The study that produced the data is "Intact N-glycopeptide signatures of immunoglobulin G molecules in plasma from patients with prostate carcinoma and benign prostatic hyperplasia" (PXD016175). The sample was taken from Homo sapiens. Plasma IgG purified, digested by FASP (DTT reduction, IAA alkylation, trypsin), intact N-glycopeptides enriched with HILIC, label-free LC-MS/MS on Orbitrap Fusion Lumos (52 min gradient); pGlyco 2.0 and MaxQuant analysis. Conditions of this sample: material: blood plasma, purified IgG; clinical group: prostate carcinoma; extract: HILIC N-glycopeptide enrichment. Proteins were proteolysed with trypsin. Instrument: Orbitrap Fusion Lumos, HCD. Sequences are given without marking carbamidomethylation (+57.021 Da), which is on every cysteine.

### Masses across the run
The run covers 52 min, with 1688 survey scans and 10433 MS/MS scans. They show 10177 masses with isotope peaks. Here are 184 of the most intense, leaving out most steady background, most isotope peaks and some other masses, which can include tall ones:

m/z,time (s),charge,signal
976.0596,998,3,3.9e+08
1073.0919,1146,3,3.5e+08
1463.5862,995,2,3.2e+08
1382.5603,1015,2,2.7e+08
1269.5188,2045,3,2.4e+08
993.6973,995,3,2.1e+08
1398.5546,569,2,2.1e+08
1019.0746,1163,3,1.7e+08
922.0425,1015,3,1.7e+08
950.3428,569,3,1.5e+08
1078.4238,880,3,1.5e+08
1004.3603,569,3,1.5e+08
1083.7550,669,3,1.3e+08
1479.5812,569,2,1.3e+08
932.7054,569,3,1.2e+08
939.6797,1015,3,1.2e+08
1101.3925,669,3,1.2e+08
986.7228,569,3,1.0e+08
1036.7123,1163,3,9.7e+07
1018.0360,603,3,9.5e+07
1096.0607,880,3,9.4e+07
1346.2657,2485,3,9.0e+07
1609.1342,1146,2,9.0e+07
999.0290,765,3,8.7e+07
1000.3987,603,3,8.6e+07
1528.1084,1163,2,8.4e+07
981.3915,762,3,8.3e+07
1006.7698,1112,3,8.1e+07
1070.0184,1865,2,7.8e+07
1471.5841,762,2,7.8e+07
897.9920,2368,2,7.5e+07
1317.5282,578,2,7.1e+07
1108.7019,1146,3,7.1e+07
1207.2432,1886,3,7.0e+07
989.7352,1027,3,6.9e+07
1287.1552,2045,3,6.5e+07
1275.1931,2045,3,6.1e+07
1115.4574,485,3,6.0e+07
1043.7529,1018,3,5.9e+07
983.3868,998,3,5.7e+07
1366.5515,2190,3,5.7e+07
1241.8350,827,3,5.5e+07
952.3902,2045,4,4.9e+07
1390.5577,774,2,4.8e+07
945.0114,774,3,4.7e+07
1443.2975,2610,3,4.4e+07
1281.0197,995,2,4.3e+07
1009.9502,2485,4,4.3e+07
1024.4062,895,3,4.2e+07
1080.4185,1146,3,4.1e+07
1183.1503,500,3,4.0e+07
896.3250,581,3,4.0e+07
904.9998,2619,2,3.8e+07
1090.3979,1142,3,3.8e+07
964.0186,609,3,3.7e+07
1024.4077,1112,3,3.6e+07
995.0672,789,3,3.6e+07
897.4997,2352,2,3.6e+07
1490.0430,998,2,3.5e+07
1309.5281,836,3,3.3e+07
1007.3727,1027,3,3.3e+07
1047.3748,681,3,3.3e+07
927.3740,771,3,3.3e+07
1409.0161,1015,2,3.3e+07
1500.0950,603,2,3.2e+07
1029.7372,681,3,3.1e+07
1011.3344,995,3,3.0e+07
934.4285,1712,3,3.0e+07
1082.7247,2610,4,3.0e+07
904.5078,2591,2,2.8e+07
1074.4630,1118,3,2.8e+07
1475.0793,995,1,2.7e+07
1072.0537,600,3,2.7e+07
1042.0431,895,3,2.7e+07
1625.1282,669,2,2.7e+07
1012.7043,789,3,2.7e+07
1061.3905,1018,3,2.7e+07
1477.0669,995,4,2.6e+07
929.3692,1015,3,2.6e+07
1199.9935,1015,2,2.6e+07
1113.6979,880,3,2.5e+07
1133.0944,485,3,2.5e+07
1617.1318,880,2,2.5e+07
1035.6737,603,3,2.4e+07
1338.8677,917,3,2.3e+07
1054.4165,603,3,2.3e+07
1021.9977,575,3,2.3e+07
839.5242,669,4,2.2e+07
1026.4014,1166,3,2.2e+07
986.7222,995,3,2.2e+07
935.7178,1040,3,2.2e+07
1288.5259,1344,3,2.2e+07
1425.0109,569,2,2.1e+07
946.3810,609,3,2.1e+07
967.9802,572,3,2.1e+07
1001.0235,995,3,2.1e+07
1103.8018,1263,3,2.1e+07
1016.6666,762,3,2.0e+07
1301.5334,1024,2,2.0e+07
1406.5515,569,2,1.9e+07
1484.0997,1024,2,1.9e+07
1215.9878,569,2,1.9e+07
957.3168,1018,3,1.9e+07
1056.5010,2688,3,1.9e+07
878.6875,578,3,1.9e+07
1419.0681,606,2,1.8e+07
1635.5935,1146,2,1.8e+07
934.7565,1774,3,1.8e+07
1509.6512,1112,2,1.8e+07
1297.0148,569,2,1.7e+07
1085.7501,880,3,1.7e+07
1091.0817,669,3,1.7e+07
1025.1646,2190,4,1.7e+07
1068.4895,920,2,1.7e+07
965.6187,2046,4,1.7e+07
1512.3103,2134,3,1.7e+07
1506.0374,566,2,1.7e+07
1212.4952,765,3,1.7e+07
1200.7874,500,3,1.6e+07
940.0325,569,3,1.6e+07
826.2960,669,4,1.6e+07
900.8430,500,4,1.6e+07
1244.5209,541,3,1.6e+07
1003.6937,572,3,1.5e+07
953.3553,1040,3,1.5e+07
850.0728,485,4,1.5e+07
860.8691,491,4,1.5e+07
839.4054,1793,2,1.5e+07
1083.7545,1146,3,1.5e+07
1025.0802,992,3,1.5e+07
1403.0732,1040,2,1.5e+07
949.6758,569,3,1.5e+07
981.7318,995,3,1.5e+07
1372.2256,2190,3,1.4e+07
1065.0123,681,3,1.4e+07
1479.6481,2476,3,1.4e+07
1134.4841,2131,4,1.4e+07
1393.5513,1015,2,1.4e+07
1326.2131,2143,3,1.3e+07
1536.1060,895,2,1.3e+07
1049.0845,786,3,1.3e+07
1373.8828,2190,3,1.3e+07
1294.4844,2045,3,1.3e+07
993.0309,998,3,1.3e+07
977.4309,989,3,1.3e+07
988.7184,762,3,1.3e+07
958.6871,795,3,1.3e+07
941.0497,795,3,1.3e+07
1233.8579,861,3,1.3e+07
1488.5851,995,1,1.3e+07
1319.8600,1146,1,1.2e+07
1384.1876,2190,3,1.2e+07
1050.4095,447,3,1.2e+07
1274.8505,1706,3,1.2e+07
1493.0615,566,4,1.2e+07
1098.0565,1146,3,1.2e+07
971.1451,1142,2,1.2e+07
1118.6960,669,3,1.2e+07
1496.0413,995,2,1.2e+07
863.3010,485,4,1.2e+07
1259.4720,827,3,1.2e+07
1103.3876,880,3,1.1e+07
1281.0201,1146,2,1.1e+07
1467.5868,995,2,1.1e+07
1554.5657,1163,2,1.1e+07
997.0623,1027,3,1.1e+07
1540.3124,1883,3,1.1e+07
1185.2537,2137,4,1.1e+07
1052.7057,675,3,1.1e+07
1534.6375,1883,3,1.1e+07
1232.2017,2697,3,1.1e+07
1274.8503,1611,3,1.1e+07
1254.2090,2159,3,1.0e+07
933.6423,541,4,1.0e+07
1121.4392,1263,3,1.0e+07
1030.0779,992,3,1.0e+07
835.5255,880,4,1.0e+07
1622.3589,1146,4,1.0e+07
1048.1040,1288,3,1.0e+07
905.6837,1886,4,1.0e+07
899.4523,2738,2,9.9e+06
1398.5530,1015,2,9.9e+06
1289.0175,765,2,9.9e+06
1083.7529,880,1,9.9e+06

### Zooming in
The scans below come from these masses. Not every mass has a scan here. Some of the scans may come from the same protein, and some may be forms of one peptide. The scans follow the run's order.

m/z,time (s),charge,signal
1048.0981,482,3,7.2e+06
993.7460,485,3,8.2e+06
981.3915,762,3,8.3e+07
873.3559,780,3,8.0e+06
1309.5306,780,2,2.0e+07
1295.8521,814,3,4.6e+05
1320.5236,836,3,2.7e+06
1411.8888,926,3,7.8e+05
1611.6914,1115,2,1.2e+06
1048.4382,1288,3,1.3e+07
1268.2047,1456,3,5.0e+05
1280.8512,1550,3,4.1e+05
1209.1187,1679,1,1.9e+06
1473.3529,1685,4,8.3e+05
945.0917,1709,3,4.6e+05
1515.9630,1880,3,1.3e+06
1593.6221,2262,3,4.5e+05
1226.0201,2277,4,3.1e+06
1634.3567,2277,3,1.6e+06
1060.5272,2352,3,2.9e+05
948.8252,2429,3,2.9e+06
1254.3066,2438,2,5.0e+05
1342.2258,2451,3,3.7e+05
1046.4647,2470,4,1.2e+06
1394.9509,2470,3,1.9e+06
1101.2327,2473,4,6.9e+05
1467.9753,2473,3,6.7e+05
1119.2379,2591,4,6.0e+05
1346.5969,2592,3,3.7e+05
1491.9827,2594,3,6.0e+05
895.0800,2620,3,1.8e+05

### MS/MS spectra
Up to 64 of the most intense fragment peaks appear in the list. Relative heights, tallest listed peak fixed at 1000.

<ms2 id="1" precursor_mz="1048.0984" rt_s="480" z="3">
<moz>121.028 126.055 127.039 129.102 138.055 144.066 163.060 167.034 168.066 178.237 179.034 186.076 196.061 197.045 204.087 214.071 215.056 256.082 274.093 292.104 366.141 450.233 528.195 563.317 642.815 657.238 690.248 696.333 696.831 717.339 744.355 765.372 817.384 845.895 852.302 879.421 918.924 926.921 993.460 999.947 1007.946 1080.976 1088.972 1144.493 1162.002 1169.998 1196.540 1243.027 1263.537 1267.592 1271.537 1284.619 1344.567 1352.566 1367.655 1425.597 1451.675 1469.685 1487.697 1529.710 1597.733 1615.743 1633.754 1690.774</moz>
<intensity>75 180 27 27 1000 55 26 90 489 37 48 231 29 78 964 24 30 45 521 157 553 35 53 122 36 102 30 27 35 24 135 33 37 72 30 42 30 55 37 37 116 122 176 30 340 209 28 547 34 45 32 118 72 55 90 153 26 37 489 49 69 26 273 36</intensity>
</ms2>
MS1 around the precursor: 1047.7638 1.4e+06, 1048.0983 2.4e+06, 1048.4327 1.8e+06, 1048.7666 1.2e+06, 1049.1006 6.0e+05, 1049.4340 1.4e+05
Candidate: YKN(+1856.66)NSDISSTR at M+1
Confidence in the match: high, 90%
Close rivals: none found
Fragment annotation: y4 450.233, y5 563.317, y7 765.372, y8 879.421, y9 993.460, b7-H2O 817.384, HexNAc fragment 138.055, HexNAc fragment 144.066, HexNAc-2H2O 168.066, HexNAc-H2O 186.076, HexNAc 204.087, NeuAc-H2O 274.093, NeuAc 292.104, HexHexNAc 366.141, Hex2HexNAc 528.195, Y0++ 642.815, HexHexNAcNeuAc 657.238, Y1++ 744.355, Y2++ 845.895, Y2+Fuc++ 918.924, Y3++ 926.921, Y4++ 1007.946, Y5++ 1088.972, Y0 1284.619, Y1 1487.697, Y1+Fuc 1633.754, Y2 1690.774

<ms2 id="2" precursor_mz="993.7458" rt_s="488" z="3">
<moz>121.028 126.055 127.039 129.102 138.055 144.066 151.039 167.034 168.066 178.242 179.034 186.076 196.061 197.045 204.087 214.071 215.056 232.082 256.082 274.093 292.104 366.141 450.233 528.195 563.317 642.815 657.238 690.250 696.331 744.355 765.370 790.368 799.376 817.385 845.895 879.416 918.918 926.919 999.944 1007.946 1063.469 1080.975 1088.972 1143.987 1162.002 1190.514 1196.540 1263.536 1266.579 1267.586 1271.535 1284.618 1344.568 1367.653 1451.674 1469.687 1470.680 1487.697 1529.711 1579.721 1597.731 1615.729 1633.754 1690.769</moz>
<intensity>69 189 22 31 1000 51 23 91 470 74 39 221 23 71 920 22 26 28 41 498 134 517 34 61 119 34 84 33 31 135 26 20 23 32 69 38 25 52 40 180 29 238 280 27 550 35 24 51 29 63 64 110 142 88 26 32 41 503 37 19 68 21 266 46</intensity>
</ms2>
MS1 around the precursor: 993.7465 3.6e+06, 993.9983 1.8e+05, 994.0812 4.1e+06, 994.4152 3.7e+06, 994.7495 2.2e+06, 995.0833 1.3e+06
Candidate: YKN(+1694.60)NSDISSTR
Confidence in the match: high, 90%
Close rivals: none found
Fragment annotation: y4 450.233, y5 563.317, y7 765.370, y8 879.416, b7-H2O 817.385, HexNAc fragment 138.055, HexNAc fragment 144.066, HexNAc-2H2O 168.066, HexNAc-H2O 186.076, HexNAc 204.087, NeuAc-H2O 274.093, NeuAc 292.104, HexHexNAc 366.141, Hex2HexNAc 528.195, Y0++ 642.815, HexHexNAcNeuAc 657.238, Y1++ 744.355, Y2++ 845.895, Y2+Fuc++ 918.918, Y3++ 926.919, Y4++ 1007.946, Y5++ 1088.972, Y0 1284.618, Y1 1487.697, Y1+Fuc 1633.754, Y2 1690.769

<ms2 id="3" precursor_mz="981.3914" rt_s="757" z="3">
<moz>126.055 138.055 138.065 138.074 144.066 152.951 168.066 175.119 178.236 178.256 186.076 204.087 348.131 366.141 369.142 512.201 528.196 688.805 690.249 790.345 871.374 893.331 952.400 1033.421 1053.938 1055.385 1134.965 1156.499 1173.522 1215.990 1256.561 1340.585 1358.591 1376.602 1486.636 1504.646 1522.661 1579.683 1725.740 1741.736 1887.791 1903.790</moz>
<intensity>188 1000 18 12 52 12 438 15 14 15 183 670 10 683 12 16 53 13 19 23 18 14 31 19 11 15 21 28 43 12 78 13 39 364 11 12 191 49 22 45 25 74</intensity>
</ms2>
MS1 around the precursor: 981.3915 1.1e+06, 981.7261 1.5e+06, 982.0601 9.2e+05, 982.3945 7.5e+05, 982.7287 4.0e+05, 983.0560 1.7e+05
Candidate: unassigned

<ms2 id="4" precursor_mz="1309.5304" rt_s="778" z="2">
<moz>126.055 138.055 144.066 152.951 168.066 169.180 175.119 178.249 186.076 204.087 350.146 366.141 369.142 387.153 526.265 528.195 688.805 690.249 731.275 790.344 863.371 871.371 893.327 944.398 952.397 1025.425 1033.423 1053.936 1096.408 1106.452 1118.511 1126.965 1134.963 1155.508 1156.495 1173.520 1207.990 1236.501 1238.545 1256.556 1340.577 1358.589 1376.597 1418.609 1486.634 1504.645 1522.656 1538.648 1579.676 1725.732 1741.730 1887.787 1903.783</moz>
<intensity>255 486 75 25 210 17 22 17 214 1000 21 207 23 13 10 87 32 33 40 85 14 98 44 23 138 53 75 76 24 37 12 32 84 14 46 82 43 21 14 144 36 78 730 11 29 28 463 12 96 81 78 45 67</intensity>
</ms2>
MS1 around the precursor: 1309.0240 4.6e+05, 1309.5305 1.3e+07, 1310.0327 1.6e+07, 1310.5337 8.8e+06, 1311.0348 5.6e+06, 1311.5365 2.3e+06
Candidate: EEQFN(+1444.53)STYR
Confidence in the match: high, 90%
Close rivals: none found
Fragment annotation: y1 175.119, y4 526.265, b3 387.153, b3-H2O 369.142, HexNAc fragment 138.055, HexNAc fragment 144.066, HexNAc-2H2O 168.066, HexNAc-H2O 186.076, HexNAc 204.087, HexHexNAc 366.141, Hex2HexNAc 528.195, Y1++ 688.805, Y2++ 790.344, Y2+Fuc++ 863.371, Y3++ 871.371, Y4++ 952.397, Y5++ 1033.423, Y0 1173.520, Y1 1376.597, Y1+Fuc 1522.656, Y2 1579.676, Y2+Fuc 1725.732, Y3 1741.730, Y4 1903.783

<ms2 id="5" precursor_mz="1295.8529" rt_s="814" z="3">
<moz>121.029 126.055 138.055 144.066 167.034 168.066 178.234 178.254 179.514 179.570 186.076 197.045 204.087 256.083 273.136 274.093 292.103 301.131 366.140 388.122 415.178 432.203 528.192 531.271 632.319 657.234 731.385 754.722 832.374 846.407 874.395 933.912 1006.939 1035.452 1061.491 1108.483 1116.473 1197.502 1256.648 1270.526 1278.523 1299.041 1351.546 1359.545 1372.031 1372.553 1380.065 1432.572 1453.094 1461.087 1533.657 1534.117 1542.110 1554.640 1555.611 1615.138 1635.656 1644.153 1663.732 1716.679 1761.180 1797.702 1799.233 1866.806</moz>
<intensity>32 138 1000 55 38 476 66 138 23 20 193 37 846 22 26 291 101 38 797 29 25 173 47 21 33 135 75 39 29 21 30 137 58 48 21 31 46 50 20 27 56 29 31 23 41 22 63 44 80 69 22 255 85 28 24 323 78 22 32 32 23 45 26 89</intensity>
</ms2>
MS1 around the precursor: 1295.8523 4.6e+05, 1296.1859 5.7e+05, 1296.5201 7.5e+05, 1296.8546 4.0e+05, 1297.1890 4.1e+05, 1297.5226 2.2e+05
Candidate: HYTN(+2221.79)SSQDVTVPCR
Confidence in the match: high, 90%
Close rivals: none found
Fragment annotation: y3 432.203, y4 531.271, y5 632.319, y6 731.385, y7 846.407, y9 1061.491, b2 301.131, y3-NH3 415.178, b10-NH3 1116.473, a2 273.136, HexNAc fragment 138.055, HexNAc fragment 144.066, HexNAc-2H2O 168.066, HexNAc-H2O 186.076, HexNAc 204.087, NeuAc-H2O 274.093, NeuAc 292.103, HexHexNAc 366.140, Hex2HexNAc 528.192, HexHexNAcNeuAc 657.234, Y0++ 832.374, Y1++ 933.912, Y1+Fuc++ 1006.939, Y2++ 1035.452, Y2+Fuc++ 1108.483, Y4++ 1197.502, Y5++ 1278.523, Y0 1663.732, Y1 1866.806

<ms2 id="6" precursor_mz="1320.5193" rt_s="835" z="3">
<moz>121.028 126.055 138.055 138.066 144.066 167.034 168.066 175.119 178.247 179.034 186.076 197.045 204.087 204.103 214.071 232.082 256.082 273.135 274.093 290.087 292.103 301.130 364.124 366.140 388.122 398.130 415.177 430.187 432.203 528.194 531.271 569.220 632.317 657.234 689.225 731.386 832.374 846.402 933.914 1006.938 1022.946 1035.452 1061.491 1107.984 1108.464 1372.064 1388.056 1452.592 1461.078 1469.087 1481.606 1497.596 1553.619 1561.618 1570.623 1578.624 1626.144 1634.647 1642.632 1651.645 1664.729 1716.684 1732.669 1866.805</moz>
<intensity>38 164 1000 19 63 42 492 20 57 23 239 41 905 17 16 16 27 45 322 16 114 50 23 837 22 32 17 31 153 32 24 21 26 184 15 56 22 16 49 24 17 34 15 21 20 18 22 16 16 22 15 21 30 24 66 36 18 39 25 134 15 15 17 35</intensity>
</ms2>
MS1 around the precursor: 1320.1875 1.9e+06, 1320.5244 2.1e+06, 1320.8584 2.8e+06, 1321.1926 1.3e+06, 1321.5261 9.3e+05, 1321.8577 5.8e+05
Candidate: HYTNSSQDVTVPCR carrying about 2296 Da of N-glycan of unsettled composition
Confidence in the match: high, 90%
Close rivals: none found
Fragment annotation: y1 175.119, y3 432.203, y4 531.271, y5 632.317, y6 731.386, b2 301.130, y3-NH3 415.177, a2 273.135, HexNAc fragment 138.055, HexNAc fragment 144.066, HexNAc-2H2O 168.066, HexNAc-H2O 186.076, HexNAc 204.087, HexHexNAc 366.140, Hex2HexNAc 528.194, Y0++ 832.374, Y1++ 933.914, Y1+Fuc++ 1006.938, Y2++ 1035.452

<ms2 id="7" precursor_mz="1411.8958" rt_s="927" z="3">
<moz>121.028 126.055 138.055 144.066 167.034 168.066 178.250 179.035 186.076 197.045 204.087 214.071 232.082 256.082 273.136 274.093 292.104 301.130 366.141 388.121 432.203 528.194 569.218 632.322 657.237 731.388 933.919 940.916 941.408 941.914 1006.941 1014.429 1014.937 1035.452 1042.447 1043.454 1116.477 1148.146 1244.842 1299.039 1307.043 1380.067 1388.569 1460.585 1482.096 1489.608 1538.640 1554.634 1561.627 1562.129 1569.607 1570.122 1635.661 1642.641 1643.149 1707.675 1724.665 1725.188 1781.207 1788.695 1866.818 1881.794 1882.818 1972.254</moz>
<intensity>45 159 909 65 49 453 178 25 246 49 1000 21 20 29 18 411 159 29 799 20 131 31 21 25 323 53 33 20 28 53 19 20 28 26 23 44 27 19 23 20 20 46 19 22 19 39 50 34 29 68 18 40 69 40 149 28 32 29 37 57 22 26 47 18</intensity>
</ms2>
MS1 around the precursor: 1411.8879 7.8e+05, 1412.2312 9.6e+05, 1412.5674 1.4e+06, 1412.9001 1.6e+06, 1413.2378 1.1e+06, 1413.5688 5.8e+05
Candidate: HYTNSSQDVTVPCR, glycosylated (about 2570 Da of glycan, composition uncertain)
Confidence in the match: high, 90%
Close rivals: none found
Fragment annotation: y3 432.203, y5 632.322, y6 731.388, b2 301.130, b9-H2O 1014.429, b10-NH3 1116.477, a2 273.136, HexNAc fragment 138.055, HexNAc fragment 144.066, HexNAc-2H2O 168.066, HexNAc-H2O 186.076, HexNAc 204.087, NeuAc-H2O 274.093, NeuAc 292.104, HexHexNAc 366.141, Hex2HexNAc 528.194, HexHexNAcNeuAc 657.237, Y1++ 933.919, Y2++ 1035.452, Y1 1866.818

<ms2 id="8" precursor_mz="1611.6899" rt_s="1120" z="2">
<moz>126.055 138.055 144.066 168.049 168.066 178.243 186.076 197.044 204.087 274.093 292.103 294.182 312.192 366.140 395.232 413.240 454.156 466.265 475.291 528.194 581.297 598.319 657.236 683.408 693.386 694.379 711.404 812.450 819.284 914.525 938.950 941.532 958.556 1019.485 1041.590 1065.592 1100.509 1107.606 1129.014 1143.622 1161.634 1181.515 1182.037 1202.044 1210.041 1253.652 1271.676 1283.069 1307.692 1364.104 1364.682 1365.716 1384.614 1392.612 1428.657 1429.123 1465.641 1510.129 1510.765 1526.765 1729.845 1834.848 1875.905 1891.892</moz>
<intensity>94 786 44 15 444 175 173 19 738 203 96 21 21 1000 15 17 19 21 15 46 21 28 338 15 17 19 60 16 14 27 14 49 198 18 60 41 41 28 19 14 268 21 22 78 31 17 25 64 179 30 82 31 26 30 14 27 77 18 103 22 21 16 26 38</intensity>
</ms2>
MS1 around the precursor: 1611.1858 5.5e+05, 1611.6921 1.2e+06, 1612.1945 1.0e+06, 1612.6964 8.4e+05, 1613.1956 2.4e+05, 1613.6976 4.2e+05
Candidate: TPLTAN(+2262.81)ITK at M+1
Confidence in the match: high, 90%
Close rivals: none found
Fragment annotation: y4 475.291, b3 312.192, b4 413.240, b6 598.319, b7 711.404, b8 812.450, b3-H2O 294.182, b4-H2O 395.232, b5-H2O 466.265, b6-NH3 581.297, b7-H2O 693.386, b7-NH3 694.379, a7 683.408, HexNAc fragment 138.055, HexNAc fragment 144.066, HexNAc-2H2O 168.066, HexNAc-H2O 186.076, HexNAc 204.087, NeuAc-H2O 274.093, NeuAc 292.103, HexHexNAc 366.140, Hex2HexNAc 528.194, HexHexNAcNeuAc 657.236, Y0 958.556, Y1 1161.634, Y1+Fuc 1307.692, Y2+Fuc 1510.765, Y3 1526.765

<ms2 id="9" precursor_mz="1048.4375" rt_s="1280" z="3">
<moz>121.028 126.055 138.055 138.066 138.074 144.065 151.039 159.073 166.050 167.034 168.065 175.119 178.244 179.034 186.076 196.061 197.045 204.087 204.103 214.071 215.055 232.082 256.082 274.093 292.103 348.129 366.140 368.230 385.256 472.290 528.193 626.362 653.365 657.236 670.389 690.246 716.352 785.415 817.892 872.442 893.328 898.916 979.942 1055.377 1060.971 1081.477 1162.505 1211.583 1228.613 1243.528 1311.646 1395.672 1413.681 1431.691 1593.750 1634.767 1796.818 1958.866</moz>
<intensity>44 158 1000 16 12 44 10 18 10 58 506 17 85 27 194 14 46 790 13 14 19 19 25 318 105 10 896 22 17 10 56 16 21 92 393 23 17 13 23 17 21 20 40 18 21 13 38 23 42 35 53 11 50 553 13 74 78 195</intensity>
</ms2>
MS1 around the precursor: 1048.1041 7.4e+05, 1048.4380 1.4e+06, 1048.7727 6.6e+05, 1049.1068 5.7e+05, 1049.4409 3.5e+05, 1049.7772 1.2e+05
Candidate: EN(+1913.68)ISDPTSPLR at M+1
Confidence in the match: high, 90%
Close rivals: none found
Fragment annotation: y1 175.119, y3 385.256, y4 472.290, y6 670.389, y7 785.415, y8 872.442, y3-NH3 368.230, y6-NH3 653.365, HexNAc fragment 138.055, HexNAc fragment 144.065, HexNAc-2H2O 168.065, HexNAc-H2O 186.076, HexNAc 204.087, NeuAc-H2O 274.093, NeuAc 292.103, HexHexNAc 366.140, Hex2HexNAc 528.193, HexHexNAcNeuAc 657.236, Y1++ 716.352, Y2++ 817.892, Y3++ 898.916, Y4++ 979.942, Y5++ 1060.971, Y0 1228.613, Y1 1431.691, Y2 1634.767, Y3 1796.818, Y4 1958.866

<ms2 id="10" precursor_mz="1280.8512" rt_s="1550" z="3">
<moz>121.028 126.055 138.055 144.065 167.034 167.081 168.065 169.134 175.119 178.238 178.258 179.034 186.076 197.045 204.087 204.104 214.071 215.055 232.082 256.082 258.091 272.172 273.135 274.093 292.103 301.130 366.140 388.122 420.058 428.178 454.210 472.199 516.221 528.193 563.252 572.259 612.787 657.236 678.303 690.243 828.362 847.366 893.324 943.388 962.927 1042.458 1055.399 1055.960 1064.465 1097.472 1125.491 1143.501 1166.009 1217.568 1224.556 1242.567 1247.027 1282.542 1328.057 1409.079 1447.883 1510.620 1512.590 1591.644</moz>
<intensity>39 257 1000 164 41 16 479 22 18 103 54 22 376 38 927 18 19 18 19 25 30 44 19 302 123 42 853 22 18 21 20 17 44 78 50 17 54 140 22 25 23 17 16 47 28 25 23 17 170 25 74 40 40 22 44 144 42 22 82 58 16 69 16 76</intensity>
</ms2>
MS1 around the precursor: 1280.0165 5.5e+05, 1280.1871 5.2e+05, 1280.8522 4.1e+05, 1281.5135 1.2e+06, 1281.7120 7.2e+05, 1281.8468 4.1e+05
Candidate: not identified

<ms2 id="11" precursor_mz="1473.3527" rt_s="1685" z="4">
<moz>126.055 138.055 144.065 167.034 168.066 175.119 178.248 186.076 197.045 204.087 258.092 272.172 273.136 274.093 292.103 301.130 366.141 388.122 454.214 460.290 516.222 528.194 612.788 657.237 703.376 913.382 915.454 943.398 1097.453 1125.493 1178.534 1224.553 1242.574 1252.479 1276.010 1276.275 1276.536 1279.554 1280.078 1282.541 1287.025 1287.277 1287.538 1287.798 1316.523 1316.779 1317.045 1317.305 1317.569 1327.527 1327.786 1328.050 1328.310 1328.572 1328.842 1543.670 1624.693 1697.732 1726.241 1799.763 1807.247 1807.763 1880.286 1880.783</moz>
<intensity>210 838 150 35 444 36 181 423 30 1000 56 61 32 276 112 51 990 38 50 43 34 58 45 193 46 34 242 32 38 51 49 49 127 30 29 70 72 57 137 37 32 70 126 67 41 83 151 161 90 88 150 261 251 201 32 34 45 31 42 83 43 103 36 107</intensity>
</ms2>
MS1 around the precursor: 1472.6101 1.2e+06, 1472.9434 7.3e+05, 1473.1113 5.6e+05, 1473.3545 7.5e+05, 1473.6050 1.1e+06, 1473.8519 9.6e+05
Candidate: unidentified

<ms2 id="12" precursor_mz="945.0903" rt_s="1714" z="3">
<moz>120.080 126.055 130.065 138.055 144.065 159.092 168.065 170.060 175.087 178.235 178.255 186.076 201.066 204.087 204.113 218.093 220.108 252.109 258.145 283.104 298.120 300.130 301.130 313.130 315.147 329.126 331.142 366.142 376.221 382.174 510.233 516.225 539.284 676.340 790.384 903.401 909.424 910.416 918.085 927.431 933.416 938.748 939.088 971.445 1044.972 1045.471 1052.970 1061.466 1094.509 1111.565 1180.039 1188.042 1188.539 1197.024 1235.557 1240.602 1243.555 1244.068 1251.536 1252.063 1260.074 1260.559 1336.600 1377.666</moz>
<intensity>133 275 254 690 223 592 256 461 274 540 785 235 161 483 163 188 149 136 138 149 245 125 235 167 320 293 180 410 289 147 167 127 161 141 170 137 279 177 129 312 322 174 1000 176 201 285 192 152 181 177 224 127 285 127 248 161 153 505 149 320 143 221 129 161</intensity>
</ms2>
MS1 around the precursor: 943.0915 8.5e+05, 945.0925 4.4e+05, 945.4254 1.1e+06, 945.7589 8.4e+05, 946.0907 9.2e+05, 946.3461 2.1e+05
Candidate: W(+15.99)QQGNVFSCSVM(+15.99)HEALHNHYTQK
Confidence in the match: very low, 30%
Close rivals: none found
Fragment annotation: y3 376.221, y4 539.284, y5 676.340, y6 790.384, y7 927.431, y9 1111.565, y10 1240.602, y11 1377.666, y17++ 1052.970, y20++ 1188.042, y21++ 1252.063, b2 331.142, b4 516.225, y2-NH3 258.145, y7-H2O 909.424, y7-NH3 910.416, y21-NH3++ 1243.555, b2-H2O 313.130, a1 175.087, parent-H2O+++ 939.088, int(QGN) 300.130, imm(F) 120.080, imm(W) 159.092, y20++ iso1 1188.539

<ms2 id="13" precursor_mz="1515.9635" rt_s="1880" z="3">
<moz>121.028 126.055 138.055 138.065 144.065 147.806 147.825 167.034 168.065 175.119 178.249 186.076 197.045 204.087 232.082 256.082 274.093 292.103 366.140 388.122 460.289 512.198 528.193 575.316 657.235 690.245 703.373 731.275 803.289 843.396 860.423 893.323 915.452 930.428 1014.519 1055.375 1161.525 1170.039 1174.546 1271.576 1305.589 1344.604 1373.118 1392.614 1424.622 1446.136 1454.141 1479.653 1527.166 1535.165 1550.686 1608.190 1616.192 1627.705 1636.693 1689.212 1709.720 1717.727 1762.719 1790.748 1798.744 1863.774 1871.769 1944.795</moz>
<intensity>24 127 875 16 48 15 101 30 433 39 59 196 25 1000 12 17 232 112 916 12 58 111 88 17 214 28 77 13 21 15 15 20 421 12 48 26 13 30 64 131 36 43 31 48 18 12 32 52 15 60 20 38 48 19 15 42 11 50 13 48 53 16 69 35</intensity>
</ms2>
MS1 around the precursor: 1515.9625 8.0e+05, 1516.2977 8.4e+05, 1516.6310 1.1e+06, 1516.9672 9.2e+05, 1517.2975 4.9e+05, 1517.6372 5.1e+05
Candidate: GLTFQQNASSMCVPDQDTAIR, glycosylated (about 2206 Da of glycan, composition uncertain), taking the precursor as the M+1 isotope peak
Confidence in the match: high, 90%
Close rivals: none found
Fragment annotation: y1 175.119, y4 460.289, y5 575.316, y6 703.373, y8 915.452, y9 1014.519, y10 1174.546, y11 1305.589, y12 1392.614, y13 1479.653, y14 1550.686, b8 860.423, b13 1424.622, b15 1636.693, b8-NH3 843.396, b9-NH3 930.428, HexNAc fragment 138.055, HexNAc fragment 144.065, HexNAc-2H2O 168.065, HexNAc-H2O 186.076, HexNAc 204.087, NeuAc-H2O 274.093, NeuAc 292.103, HexHexNAc 366.140, HexHexNAcFuc 512.198, Hex2HexNAc 528.193, HexHexNAcNeuAc 657.235, Y0++ 1170.039, Y1++ 1271.576, Y1+Fuc++ 1344.604, Y2++ 1373.118, Y2+Fuc++ 1446.136, Y3++ 1454.141, Y4++ 1535.165, Y5++ 1616.192

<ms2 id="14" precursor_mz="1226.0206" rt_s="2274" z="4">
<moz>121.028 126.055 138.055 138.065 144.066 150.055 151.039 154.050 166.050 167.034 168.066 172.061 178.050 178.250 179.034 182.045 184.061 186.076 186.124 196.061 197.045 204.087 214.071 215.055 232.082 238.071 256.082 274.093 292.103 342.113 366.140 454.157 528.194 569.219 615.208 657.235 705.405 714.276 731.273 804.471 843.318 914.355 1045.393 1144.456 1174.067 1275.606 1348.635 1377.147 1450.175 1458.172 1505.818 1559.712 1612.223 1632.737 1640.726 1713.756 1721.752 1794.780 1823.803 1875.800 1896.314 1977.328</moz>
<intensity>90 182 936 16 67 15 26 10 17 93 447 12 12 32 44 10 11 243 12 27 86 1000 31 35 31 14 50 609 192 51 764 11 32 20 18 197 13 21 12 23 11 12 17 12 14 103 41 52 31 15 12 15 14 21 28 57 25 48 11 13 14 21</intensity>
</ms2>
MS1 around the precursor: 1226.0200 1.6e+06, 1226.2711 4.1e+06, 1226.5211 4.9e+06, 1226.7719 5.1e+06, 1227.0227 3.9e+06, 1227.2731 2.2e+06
Candidate: LAGKPTHVN(+2553.91)VSVVMAEVDGTCY
Confidence in the match: high, 90%
Close rivals: none found
Fragment annotation: y2 342.113, y5 615.208, y6 714.276, y7 843.318, y8 914.355, y9 1045.393, y10 1144.456, b7 705.405, b8 804.471, HexNAc fragment 138.055, HexNAc fragment 144.066, HexNAc-2H2O 168.066, HexNAc-H2O 186.076, HexNAc 204.087, NeuAc-H2O 274.093, NeuAc 292.103, HexHexNAc 366.140, Hex2HexNAc 528.194, HexHexNAcNeuAc 657.235, Y0++ 1174.067, Y1++ 1275.606, Y1+Fuc++ 1348.635, Y2++ 1377.147, Y2+Fuc++ 1450.175, Y3++ 1458.172, int(GK) 186.124

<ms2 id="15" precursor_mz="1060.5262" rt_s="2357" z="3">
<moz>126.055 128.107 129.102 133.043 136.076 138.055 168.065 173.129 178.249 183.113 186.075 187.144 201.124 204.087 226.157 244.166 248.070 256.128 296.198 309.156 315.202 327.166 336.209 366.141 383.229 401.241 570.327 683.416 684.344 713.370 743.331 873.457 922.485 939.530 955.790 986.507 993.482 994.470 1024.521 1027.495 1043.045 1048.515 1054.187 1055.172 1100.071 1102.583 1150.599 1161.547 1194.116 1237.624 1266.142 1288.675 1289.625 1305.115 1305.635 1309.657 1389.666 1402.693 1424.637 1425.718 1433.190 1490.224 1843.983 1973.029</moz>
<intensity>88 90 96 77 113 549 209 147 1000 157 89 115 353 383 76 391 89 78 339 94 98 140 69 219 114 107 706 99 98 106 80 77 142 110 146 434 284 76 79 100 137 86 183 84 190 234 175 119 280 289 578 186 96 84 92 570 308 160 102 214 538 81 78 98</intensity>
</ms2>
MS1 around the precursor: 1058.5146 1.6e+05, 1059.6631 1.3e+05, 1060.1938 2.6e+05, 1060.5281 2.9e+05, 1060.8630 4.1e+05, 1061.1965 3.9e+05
Candidate: VTISCTGSSSNIGAGYVVHWYQQLPGTAPK at M+1
Confidence in the match: very high, 99%
Close rivals: none found
Fragment annotation: y2 244.166, y3 315.202, y6 570.327, y7 683.416, y9 939.530, y10 1102.583, y11 1288.675, y12 1425.718, y12++ 713.370, y16 1843.983, y16++ 922.485, y18++ 986.507, y19++ 1043.045, y20++ 1100.071, y25++ 1309.657, y26++ 1389.666, y27++ 1433.190, y27+++ 955.790, b2 201.124, b4 401.241, b24++ 1305.115, y1-H2O 129.102, y2-H2O 226.157, b2-H2O 183.113, b3-H2O 296.198, b4-H2O 383.229, a2 173.129, parent-H2O+++ 1054.187, int(SC) 248.070, int(PGT) 256.128, int(PGTA) 327.166, imm(C(cam)) 133.043, imm(Y) 136.076

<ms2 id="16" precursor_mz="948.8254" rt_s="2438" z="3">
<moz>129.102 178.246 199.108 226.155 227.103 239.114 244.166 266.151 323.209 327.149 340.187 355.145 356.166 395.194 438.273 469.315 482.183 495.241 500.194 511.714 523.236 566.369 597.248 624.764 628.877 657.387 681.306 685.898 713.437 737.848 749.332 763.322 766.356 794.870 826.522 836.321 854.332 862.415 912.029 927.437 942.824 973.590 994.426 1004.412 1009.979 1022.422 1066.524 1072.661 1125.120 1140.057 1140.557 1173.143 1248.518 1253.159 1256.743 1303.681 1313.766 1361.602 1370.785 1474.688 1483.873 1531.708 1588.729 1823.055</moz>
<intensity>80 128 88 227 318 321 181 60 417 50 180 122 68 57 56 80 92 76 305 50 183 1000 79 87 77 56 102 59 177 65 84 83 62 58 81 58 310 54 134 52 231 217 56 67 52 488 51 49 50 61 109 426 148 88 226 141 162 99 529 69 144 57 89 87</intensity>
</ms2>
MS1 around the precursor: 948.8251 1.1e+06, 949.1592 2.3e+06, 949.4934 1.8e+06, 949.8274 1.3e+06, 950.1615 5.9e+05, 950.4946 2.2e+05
Candidate: THTCPPCPAPELLGGPSVFLFPPKPK
Confidence in the match: very high, 99%
Close rivals: none found
Fragment annotation: y2 244.166, y4 469.315, y5 566.369, y6 713.437, y7 826.522, y8 973.590, y9 1072.661, y11 1256.743, y11++ 628.877, y12 1313.766, y12++ 657.387, y13 1370.785, y13++ 685.898, y14 1483.873, y17 1823.055, y17++ 912.029, y22++ 1173.143, y23++ 1253.159, y24++ 1303.681, b2 239.114, b4 500.194, b5 597.248, b7 854.332, b9 1022.422, b9++ 511.714, b11 1248.518, b11++ 624.764, b12 1361.602, b12++ 681.306, b13 1474.688, b13++ 737.848, b14 1531.708, b14++ 766.356, b15 1588.729, b15++ 794.870, b19++ 1009.979, b20++ 1066.524, b21++ 1140.057, y1-H2O 129.102, y2-H2O 226.155, b4-H2O 482.183, b7-H2O 836.321, b9-H2O 1004.412, b18-H2O++ 927.437, a9 994.426, parent-H2O+++ 942.824, int(PE-CO) 199.108, int(PE) 227.103, int(PAP) 266.151, int(PPK) 323.209, int(PEL) 340.187, int(CPP) 355.145, int(PAPE) 395.194, int(PPCPA) 523.236, b21++ iso1 1140.557

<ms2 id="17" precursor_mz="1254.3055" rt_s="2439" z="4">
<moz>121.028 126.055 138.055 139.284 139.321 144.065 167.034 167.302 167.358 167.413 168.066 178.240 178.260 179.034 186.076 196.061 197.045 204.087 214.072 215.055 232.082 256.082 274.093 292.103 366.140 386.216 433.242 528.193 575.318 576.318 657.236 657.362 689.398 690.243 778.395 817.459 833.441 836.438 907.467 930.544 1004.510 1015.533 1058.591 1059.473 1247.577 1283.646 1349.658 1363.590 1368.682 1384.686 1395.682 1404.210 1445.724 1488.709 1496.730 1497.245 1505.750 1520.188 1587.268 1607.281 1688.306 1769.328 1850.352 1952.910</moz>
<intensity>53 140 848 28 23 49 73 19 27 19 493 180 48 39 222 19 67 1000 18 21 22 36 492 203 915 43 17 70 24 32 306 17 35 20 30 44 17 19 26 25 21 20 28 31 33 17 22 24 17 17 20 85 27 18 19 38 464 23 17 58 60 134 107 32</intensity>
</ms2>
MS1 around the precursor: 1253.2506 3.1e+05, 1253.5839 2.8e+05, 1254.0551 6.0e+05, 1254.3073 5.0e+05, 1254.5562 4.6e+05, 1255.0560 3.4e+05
Candidate: LEPVHLQLQCMSQEQLAQVAAN(+2204.77)ATK at M+2
Confidence in the match: high, 90%
Close rivals: none found
Fragment annotation: y4 433.242, y6 575.318, b5 576.318, b6 689.398, b7 817.459, b8 930.544, b9 1058.591, b11 1349.658, y7-NH3 657.362, HexNAc fragment 138.055, HexNAc fragment 144.065, HexNAc-2H2O 168.066, HexNAc-H2O 186.076, HexNAc 204.087, NeuAc-H2O 274.093, NeuAc 292.103, HexHexNAc 366.140, Hex2HexNAc 528.193, HexHexNAcNeuAc 657.236, Y0++ 1404.210, Y1++ 1505.750, Y2++ 1607.281, Y3++ 1688.306, Y4++ 1769.328, Y5++ 1850.352

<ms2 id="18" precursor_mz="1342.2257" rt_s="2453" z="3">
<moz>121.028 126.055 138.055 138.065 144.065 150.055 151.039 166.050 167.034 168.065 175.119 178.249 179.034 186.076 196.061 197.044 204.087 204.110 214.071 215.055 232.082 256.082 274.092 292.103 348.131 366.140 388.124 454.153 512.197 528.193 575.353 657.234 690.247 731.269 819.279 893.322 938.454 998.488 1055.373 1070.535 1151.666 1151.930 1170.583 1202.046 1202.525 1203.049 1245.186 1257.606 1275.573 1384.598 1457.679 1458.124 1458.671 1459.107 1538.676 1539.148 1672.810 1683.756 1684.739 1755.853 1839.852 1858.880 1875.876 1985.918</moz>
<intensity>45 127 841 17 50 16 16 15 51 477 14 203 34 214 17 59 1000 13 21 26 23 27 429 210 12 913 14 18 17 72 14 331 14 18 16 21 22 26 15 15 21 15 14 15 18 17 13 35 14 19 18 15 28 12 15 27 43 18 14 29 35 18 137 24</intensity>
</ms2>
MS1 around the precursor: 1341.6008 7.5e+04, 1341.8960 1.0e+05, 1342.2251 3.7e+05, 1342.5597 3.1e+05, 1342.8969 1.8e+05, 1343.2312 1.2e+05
Candidate: N(+2350.83)TSISTAYMELSSLR at M+1
Confidence in the match: high, 90%
Close rivals: none found
Fragment annotation: y1 175.119, y5 575.353, y8 998.488, y10 1170.583, y11 1257.606, HexNAc fragment 138.055, HexNAc fragment 144.065, HexNAc-2H2O 168.065, HexNAc-H2O 186.076, HexNAc 204.087, NeuAc-H2O 274.092, NeuAc 292.103, HexHexNAc 366.140, HexHexNAcFuc 512.197, Hex2HexNAc 528.193, HexHexNAcNeuAc 657.234, Y1++ 938.454, Y4++ 1202.046, Y0 1672.810, Y1 1875.876

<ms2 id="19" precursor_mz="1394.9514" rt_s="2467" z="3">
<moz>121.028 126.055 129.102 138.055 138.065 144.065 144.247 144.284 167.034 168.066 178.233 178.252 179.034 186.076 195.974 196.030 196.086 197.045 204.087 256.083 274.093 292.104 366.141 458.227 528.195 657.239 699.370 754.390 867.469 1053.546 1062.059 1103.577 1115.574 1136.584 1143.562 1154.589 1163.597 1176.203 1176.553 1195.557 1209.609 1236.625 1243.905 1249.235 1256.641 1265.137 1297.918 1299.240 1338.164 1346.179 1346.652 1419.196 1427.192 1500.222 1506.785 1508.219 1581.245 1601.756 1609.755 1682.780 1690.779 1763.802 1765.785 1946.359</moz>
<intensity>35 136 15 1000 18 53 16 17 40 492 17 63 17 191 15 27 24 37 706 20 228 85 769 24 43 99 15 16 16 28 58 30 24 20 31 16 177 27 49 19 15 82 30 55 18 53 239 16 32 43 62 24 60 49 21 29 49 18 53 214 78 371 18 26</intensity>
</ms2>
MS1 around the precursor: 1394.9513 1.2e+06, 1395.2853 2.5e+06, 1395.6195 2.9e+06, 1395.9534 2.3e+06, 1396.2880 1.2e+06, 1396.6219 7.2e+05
Candidate: VDKDLQSLEDILHQVEN(+2059.73)K
Confidence in the match: high, 90%
Close rivals: none found
Fragment annotation: y6 754.390, y7 867.469, b4 458.227, b6 699.370, b10 1143.562, b11 1256.641, b13 1506.785, y1-H2O 129.102, HexNAc fragment 138.055, HexNAc fragment 144.065, HexNAc-2H2O 168.066, HexNAc-H2O 186.076, HexNAc 204.087, NeuAc-H2O 274.093, NeuAc 292.104, HexHexNAc 366.141, Hex2HexNAc 528.195, HexHexNAcNeuAc 657.239, Y0++ 1062.059, Y1++ 1163.597, Y1+Fuc++ 1236.625, Y2++ 1265.137, Y2+Fuc++ 1338.164, Y3++ 1346.179, Y4++ 1427.192, Y5++ 1508.219

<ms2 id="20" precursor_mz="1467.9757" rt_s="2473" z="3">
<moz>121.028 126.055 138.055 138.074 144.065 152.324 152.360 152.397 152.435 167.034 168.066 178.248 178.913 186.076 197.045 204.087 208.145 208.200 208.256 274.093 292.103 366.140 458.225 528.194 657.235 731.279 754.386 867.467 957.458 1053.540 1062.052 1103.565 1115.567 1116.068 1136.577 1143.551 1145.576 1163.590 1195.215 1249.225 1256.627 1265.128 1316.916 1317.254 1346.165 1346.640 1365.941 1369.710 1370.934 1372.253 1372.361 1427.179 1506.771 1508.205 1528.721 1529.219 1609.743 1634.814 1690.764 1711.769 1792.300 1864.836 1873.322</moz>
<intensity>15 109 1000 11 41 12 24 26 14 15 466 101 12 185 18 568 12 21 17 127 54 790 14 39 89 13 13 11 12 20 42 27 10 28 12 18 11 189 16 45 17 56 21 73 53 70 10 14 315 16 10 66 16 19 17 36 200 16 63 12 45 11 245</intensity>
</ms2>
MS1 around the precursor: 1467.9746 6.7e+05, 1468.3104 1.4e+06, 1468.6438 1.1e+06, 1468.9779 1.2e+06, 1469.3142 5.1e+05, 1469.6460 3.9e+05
Candidate: VDKDLQSLEDILHQVEN(+2278.81)K
Confidence in the match: high, 90%
Close rivals: none found
Fragment annotation: y6 754.386, y7 867.467, b4 458.225, b10 1143.551, b11 1256.627, b12 1369.710, b13 1506.771, b14 1634.814, HexNAc fragment 138.055, HexNAc fragment 144.065, HexNAc-2H2O 168.066, HexNAc-H2O 186.076, HexNAc 204.087, NeuAc-H2O 274.093, NeuAc 292.103, HexHexNAc 366.140, Hex2HexNAc 528.194, HexHexNAcNeuAc 657.235, Y0++ 1062.052, Y1++ 1163.590, Y2++ 1265.128, Y3++ 1346.165, Y4++ 1427.179, Y5++ 1508.205

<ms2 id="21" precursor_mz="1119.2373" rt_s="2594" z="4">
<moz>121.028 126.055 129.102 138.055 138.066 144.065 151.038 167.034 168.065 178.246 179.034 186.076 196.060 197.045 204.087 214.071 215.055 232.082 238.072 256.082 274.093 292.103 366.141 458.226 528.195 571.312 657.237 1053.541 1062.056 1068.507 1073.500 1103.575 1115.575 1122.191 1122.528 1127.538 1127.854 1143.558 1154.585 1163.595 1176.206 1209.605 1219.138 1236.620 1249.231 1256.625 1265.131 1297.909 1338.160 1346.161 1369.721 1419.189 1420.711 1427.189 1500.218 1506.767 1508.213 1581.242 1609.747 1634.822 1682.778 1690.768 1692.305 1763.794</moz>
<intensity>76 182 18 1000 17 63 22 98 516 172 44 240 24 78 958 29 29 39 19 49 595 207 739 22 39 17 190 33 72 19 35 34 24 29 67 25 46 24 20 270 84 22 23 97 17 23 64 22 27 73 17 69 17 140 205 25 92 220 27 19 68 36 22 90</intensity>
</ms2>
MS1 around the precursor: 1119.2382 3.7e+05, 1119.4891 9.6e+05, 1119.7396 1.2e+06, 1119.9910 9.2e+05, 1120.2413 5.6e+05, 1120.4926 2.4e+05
Candidate: VDKDLQSLEDILHQVEN(+2350.83)K
Confidence in the match: high, 90%
Close rivals: none found
Fragment annotation: b4 458.226, b5 571.312, b10 1143.558, b11 1256.625, b12 1369.721, b13 1506.767, b14 1634.822, y1-H2O 129.102, HexNAc fragment 138.055, HexNAc fragment 144.065, HexNAc-2H2O 168.065, HexNAc-H2O 186.076, HexNAc 204.087, NeuAc-H2O 274.093, NeuAc 292.103, HexHexNAc 366.141, Hex2HexNAc 528.195, HexHexNAcNeuAc 657.237, Y0++ 1062.056, Y1++ 1163.595, Y1+Fuc++ 1236.620, Y2++ 1265.131, Y2+Fuc++ 1338.160, Y3++ 1346.161, Y4++ 1427.189, Y5++ 1508.213

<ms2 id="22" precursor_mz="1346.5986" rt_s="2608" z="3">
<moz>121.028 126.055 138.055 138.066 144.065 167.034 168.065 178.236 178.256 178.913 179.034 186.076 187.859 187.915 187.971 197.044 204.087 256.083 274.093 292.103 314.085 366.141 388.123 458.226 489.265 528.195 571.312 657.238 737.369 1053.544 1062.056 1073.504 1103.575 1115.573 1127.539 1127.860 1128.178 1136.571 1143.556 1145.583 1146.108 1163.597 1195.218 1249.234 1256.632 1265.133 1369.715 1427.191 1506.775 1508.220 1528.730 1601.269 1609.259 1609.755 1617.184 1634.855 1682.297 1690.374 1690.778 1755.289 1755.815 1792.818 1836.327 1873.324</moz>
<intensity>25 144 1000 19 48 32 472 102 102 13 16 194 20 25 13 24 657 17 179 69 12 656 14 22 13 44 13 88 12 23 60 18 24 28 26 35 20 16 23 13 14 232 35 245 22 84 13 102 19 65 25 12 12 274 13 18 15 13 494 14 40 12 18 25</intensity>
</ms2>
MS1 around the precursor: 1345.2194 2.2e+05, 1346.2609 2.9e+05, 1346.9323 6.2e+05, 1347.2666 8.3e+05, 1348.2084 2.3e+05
Candidate: VDKDLQSLEDILHQVEN(+1913.68)K at M+1
Confidence in the match: high, 90%
Close rivals: none found
Fragment annotation: y4 489.265, b4 458.226, b5 571.312, b10 1143.556, b11 1256.632, b12 1369.715, b13 1506.775, b14 1634.855, y6-NH3 737.369, HexNAc fragment 138.055, HexNAc fragment 144.065, HexNAc-2H2O 168.065, HexNAc-H2O 186.076, HexNAc 204.087, NeuAc-H2O 274.093, NeuAc 292.103, HexHexNAc 366.141, Hex2HexNAc 528.195, HexHexNAcNeuAc 657.238, Y0++ 1062.056, Y1++ 1163.597, Y2++ 1265.133, Y4++ 1427.191, Y5++ 1508.220

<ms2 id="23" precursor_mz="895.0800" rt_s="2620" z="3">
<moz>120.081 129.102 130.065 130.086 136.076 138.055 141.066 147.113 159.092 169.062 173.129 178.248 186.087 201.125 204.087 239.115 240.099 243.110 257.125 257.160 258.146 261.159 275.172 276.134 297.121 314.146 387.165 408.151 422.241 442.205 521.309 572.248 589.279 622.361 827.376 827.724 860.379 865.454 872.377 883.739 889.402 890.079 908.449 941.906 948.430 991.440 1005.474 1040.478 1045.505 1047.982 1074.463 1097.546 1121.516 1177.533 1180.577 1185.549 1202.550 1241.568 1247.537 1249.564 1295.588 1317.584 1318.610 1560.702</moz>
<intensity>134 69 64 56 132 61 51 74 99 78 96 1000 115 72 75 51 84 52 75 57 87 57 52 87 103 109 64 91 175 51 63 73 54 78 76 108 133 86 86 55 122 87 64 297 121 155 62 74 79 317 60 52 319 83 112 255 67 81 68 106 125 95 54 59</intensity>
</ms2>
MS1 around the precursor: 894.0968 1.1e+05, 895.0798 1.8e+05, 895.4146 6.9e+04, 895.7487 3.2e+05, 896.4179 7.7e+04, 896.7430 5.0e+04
Candidate: ANQQFLVYCEIDGSGNGWTVFQK with a sodium ion in place of a proton (+21.982 Da) (unlocalised)
Confidence in the match: high, 90%
Close rivals: none found
Fragment annotation: y1 147.113, y2 275.172, y3 422.241, y4 521.309, y4++ 261.159, y5 622.361, y7 865.454, y11 1180.577, y15++ 860.379, y16++ 941.906, y17++ 991.440, y18++ 1047.982, y19++ 1121.516, y20++ 1185.549, y21++ 1249.564, b2 186.087, b3 314.146, b4 442.205, b5 589.279, y1-H2O 129.102, y1-NH3 130.086, y2-H2O 257.160, y2-NH3 258.146, b2-NH3 169.062, b3-NH3 297.121, b5-NH3 572.248, parent-NH3+++ 889.402, int(TV-CO) 173.129, int(TV) 201.125, int(NQ) 243.110, int(QQ) 257.125, int(QF) 276.134, imm(F) 120.081, imm(Y) 136.076, imm(W) 159.092

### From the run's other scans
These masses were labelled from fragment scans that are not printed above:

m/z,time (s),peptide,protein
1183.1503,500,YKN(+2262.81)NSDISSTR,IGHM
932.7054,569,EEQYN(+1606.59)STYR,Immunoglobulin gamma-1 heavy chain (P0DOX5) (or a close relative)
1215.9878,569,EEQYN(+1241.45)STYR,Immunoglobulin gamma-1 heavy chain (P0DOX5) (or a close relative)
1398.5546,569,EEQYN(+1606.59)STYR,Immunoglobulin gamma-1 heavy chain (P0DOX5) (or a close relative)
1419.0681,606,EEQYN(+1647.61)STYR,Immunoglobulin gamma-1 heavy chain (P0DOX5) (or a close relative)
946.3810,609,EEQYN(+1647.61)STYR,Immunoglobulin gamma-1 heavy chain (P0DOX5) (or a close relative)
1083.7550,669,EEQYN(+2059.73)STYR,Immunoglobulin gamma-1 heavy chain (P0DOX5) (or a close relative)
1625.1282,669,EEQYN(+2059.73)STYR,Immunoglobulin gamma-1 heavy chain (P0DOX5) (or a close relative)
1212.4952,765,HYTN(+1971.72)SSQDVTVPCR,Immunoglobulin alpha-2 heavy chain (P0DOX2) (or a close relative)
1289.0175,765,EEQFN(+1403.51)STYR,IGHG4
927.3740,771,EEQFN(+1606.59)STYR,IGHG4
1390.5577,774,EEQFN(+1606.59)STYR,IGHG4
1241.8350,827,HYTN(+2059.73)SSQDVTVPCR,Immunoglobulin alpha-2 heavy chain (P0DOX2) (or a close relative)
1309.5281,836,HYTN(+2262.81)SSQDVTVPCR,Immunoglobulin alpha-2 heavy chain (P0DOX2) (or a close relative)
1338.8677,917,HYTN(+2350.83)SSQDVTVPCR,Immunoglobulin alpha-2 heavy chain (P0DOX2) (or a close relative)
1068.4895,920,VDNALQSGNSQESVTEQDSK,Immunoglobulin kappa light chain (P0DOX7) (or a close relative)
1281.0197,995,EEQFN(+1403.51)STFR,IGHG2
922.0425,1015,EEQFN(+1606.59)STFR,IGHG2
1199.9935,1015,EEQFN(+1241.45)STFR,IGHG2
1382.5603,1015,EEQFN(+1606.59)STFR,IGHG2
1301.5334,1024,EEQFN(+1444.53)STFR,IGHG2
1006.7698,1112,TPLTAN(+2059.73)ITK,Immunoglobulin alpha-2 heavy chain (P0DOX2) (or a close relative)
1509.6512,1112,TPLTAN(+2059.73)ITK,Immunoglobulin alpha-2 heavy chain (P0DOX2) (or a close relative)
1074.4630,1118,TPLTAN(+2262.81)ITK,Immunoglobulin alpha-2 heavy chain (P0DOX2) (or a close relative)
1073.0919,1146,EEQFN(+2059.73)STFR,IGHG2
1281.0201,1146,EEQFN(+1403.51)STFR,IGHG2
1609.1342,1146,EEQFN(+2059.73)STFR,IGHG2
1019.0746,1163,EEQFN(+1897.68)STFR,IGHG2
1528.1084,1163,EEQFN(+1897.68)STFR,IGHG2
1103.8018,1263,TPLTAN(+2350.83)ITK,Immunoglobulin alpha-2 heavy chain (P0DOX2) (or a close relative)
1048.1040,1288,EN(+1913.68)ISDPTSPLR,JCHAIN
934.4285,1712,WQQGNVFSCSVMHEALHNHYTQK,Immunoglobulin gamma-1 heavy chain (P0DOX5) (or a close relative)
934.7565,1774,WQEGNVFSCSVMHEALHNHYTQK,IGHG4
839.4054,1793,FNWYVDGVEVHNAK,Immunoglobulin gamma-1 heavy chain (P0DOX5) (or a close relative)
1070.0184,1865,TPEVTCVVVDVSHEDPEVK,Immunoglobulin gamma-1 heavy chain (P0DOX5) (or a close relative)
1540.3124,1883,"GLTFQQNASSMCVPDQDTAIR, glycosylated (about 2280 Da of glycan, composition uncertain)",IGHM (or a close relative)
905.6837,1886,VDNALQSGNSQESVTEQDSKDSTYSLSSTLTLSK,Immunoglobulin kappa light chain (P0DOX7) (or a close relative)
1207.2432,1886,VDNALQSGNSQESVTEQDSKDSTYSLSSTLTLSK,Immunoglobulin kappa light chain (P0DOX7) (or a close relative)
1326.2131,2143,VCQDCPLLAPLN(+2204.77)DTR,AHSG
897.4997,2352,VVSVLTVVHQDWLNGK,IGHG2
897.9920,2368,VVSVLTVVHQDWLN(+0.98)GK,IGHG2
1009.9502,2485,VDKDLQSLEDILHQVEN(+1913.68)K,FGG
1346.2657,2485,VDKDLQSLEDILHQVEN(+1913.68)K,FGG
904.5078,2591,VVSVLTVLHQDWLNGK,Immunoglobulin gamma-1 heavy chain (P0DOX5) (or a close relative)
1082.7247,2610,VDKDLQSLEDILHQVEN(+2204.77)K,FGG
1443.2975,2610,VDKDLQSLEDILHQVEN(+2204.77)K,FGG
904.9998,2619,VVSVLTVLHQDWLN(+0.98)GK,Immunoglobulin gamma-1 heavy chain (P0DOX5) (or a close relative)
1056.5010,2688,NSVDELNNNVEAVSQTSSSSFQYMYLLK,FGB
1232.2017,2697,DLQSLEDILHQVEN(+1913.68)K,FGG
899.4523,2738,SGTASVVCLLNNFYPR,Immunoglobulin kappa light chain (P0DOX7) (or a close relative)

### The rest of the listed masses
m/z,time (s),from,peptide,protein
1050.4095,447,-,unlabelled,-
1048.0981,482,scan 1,YKN(+1856.66)NSDISSTR at M+1,IGHM
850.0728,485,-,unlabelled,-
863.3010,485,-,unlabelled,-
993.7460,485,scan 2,YKN(+1694.60)NSDISSTR,IGHM
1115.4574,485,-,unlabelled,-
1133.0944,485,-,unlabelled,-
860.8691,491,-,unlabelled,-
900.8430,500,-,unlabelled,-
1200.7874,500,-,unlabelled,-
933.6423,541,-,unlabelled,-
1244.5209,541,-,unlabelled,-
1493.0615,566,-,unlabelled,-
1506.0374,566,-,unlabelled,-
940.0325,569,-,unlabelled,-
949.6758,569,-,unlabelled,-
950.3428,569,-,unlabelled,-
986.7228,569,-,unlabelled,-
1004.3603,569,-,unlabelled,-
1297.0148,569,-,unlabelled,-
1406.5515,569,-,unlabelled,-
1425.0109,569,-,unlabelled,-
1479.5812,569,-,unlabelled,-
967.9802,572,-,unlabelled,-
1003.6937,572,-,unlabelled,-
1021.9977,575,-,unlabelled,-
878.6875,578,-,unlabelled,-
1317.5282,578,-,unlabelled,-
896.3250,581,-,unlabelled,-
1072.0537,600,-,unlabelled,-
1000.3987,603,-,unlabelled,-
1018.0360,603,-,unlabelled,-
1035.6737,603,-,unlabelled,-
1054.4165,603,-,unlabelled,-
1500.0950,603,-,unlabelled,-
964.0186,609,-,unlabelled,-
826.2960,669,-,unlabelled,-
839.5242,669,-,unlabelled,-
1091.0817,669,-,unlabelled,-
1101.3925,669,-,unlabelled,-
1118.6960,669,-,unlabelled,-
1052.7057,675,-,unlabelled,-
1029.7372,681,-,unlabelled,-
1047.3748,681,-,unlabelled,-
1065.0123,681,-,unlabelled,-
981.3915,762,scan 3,unlabelled,-
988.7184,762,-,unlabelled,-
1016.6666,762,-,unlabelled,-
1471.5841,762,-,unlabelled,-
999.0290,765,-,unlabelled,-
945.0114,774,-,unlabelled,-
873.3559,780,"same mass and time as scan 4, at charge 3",EEQFN(+1444.53)STYR,IGHG4
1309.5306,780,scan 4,EEQFN(+1444.53)STYR,IGHG4
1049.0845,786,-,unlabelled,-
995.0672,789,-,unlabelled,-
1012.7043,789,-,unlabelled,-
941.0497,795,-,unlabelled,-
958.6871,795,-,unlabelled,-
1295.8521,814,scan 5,HYTN(+2221.79)SSQDVTVPCR,Immunoglobulin alpha-2 heavy chain (P0DOX2) (or a close relative)
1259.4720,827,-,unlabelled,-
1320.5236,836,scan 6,HYTNSSQDVTVPCR plus an N-glycan near 2296 Da; its composition is open,Immunoglobulin alpha-2 heavy chain (P0DOX2) (or a close relative)
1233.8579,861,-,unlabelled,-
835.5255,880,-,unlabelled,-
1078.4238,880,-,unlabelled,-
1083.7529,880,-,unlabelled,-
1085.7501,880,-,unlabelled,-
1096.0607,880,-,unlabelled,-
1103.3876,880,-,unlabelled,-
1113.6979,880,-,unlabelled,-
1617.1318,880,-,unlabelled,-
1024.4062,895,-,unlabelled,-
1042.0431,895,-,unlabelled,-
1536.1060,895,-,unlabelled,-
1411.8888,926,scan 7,"HYTNSSQDVTVPCR with an N-glycan of about 2570 Da, composition not settled",Immunoglobulin alpha-2 heavy chain (P0DOX2) (or a close relative)
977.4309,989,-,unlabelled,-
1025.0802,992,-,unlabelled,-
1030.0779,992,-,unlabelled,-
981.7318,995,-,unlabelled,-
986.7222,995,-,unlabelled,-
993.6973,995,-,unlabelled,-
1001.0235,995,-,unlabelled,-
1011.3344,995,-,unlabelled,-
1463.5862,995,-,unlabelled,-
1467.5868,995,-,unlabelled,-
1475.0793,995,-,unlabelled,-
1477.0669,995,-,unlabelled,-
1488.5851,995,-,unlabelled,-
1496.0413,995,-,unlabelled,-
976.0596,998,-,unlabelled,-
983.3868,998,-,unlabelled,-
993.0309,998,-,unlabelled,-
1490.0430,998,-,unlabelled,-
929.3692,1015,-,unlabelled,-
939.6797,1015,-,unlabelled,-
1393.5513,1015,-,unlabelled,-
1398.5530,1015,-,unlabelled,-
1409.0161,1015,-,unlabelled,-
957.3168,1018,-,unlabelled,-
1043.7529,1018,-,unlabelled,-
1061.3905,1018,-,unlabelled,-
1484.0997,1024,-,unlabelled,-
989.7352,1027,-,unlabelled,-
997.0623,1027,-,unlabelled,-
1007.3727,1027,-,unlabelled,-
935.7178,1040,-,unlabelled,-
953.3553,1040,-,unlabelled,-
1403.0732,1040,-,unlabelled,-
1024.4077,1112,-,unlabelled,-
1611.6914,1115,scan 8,TPLTAN(+2262.81)ITK at M+1,Immunoglobulin alpha-2 heavy chain (P0DOX2) (or a close relative)
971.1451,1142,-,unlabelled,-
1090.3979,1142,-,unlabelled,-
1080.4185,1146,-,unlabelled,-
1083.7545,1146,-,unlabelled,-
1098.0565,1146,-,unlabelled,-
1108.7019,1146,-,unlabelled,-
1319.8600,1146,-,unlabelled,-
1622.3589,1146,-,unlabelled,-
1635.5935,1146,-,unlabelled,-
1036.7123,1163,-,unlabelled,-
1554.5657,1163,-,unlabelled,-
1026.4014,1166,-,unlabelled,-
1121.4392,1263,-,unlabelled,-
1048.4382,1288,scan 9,EN(+1913.68)ISDPTSPLR at M+1,JCHAIN
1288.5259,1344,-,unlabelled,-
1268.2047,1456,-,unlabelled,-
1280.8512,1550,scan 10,unlabelled,-
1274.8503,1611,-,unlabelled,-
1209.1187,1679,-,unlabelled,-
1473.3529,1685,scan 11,unlabelled,-
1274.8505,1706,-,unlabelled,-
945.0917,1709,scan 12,W(+15.99)QQGNVFSCSVM(+15.99)HEALHNHYTQK (only a guess),"Immunoglobulin gamma-1 heavy chain (P0DOX5) (or a close relative), if the peptide is right"
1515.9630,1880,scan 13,"GLTFQQNASSMCVPDQDTAIR plus an N-glycan near 2206 Da; its composition is open, taking the precursor as the M+1 isotope peak",IGHM (or a close relative)
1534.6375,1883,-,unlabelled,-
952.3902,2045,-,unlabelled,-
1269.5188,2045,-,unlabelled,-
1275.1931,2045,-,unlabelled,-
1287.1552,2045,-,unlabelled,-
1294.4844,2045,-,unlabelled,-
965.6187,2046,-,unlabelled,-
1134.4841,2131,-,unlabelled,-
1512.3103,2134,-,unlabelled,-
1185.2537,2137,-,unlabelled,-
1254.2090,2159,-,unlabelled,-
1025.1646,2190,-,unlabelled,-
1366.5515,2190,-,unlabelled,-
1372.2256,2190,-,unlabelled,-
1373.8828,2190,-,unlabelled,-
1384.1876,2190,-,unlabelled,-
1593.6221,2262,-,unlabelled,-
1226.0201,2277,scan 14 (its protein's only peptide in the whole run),LAGKPTHVN(+2553.91)VSVVMAEVDGTCY,IGHA1 (rests on one peptide)
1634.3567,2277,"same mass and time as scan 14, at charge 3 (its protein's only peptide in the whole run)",LAGKPTHVN(+2553.91)VSVVMAEVDGTCY,IGHA1 (rests on one peptide)
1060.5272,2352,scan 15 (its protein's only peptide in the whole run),VTISCTGSSSNIGAGYVVHWYQQLPGTAPK at M+1,IGLV1-50 (rests on one peptide)
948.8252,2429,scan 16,THTCPPCPAPELLGGPSVFLFPPKPK,Immunoglobulin gamma-1 heavy chain (P0DOX5) (or a close relative)
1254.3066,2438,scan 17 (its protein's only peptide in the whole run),LEPVHLQLQCMSQEQLAQVAAN(+2204.77)ATK at M+2,PGLYRP2 (rests on one peptide)
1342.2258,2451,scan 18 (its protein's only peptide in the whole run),N(+2350.83)TSISTAYMELSSLR at M+1,IGHV1-8 (rests on one peptide)
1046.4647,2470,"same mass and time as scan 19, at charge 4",VDKDLQSLEDILHQVEN(+2059.73)K,FGG
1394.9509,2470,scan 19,VDKDLQSLEDILHQVEN(+2059.73)K,FGG
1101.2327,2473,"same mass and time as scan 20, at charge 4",VDKDLQSLEDILHQVEN(+2278.81)K,FGG
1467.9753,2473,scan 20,VDKDLQSLEDILHQVEN(+2278.81)K,FGG
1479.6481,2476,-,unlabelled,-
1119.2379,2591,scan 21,VDKDLQSLEDILHQVEN(+2350.83)K,FGG
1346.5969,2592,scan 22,VDKDLQSLEDILHQVEN(+1913.68)K at M+1,FGG
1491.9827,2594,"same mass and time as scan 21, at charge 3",VDKDLQSLEDILHQVEN(+2350.83)K,FGG
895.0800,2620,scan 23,"ANQQFLVYCEIDGSGNGWTVFQK, carrying a sodium ion in place of a proton (+21.982 Da) at an undetermined site",FGG

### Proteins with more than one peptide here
- Scans 1, 2 and 13: 2 peptides of Immunoglobulin heavy constant mu (IGHM, P01871). These scans cover residues 44-54 and 203-223 of its 474 residues. 1 of the peptides could also come from a close relative.
- Scans 5, 6, 7 and 8: 2 peptides of Immunoglobulin alpha-2 heavy chain (P0DOX2). These scans cover residues 204-217 and 315-323 of its 455 residues. Each could also come from a close relative.
- Scans 19, 20, 21, 22 and 23: 2 peptides of Fibrinogen gamma chain (FGG, P02679). These scans cover residues 62-79 and 200-222 of its 453 residues.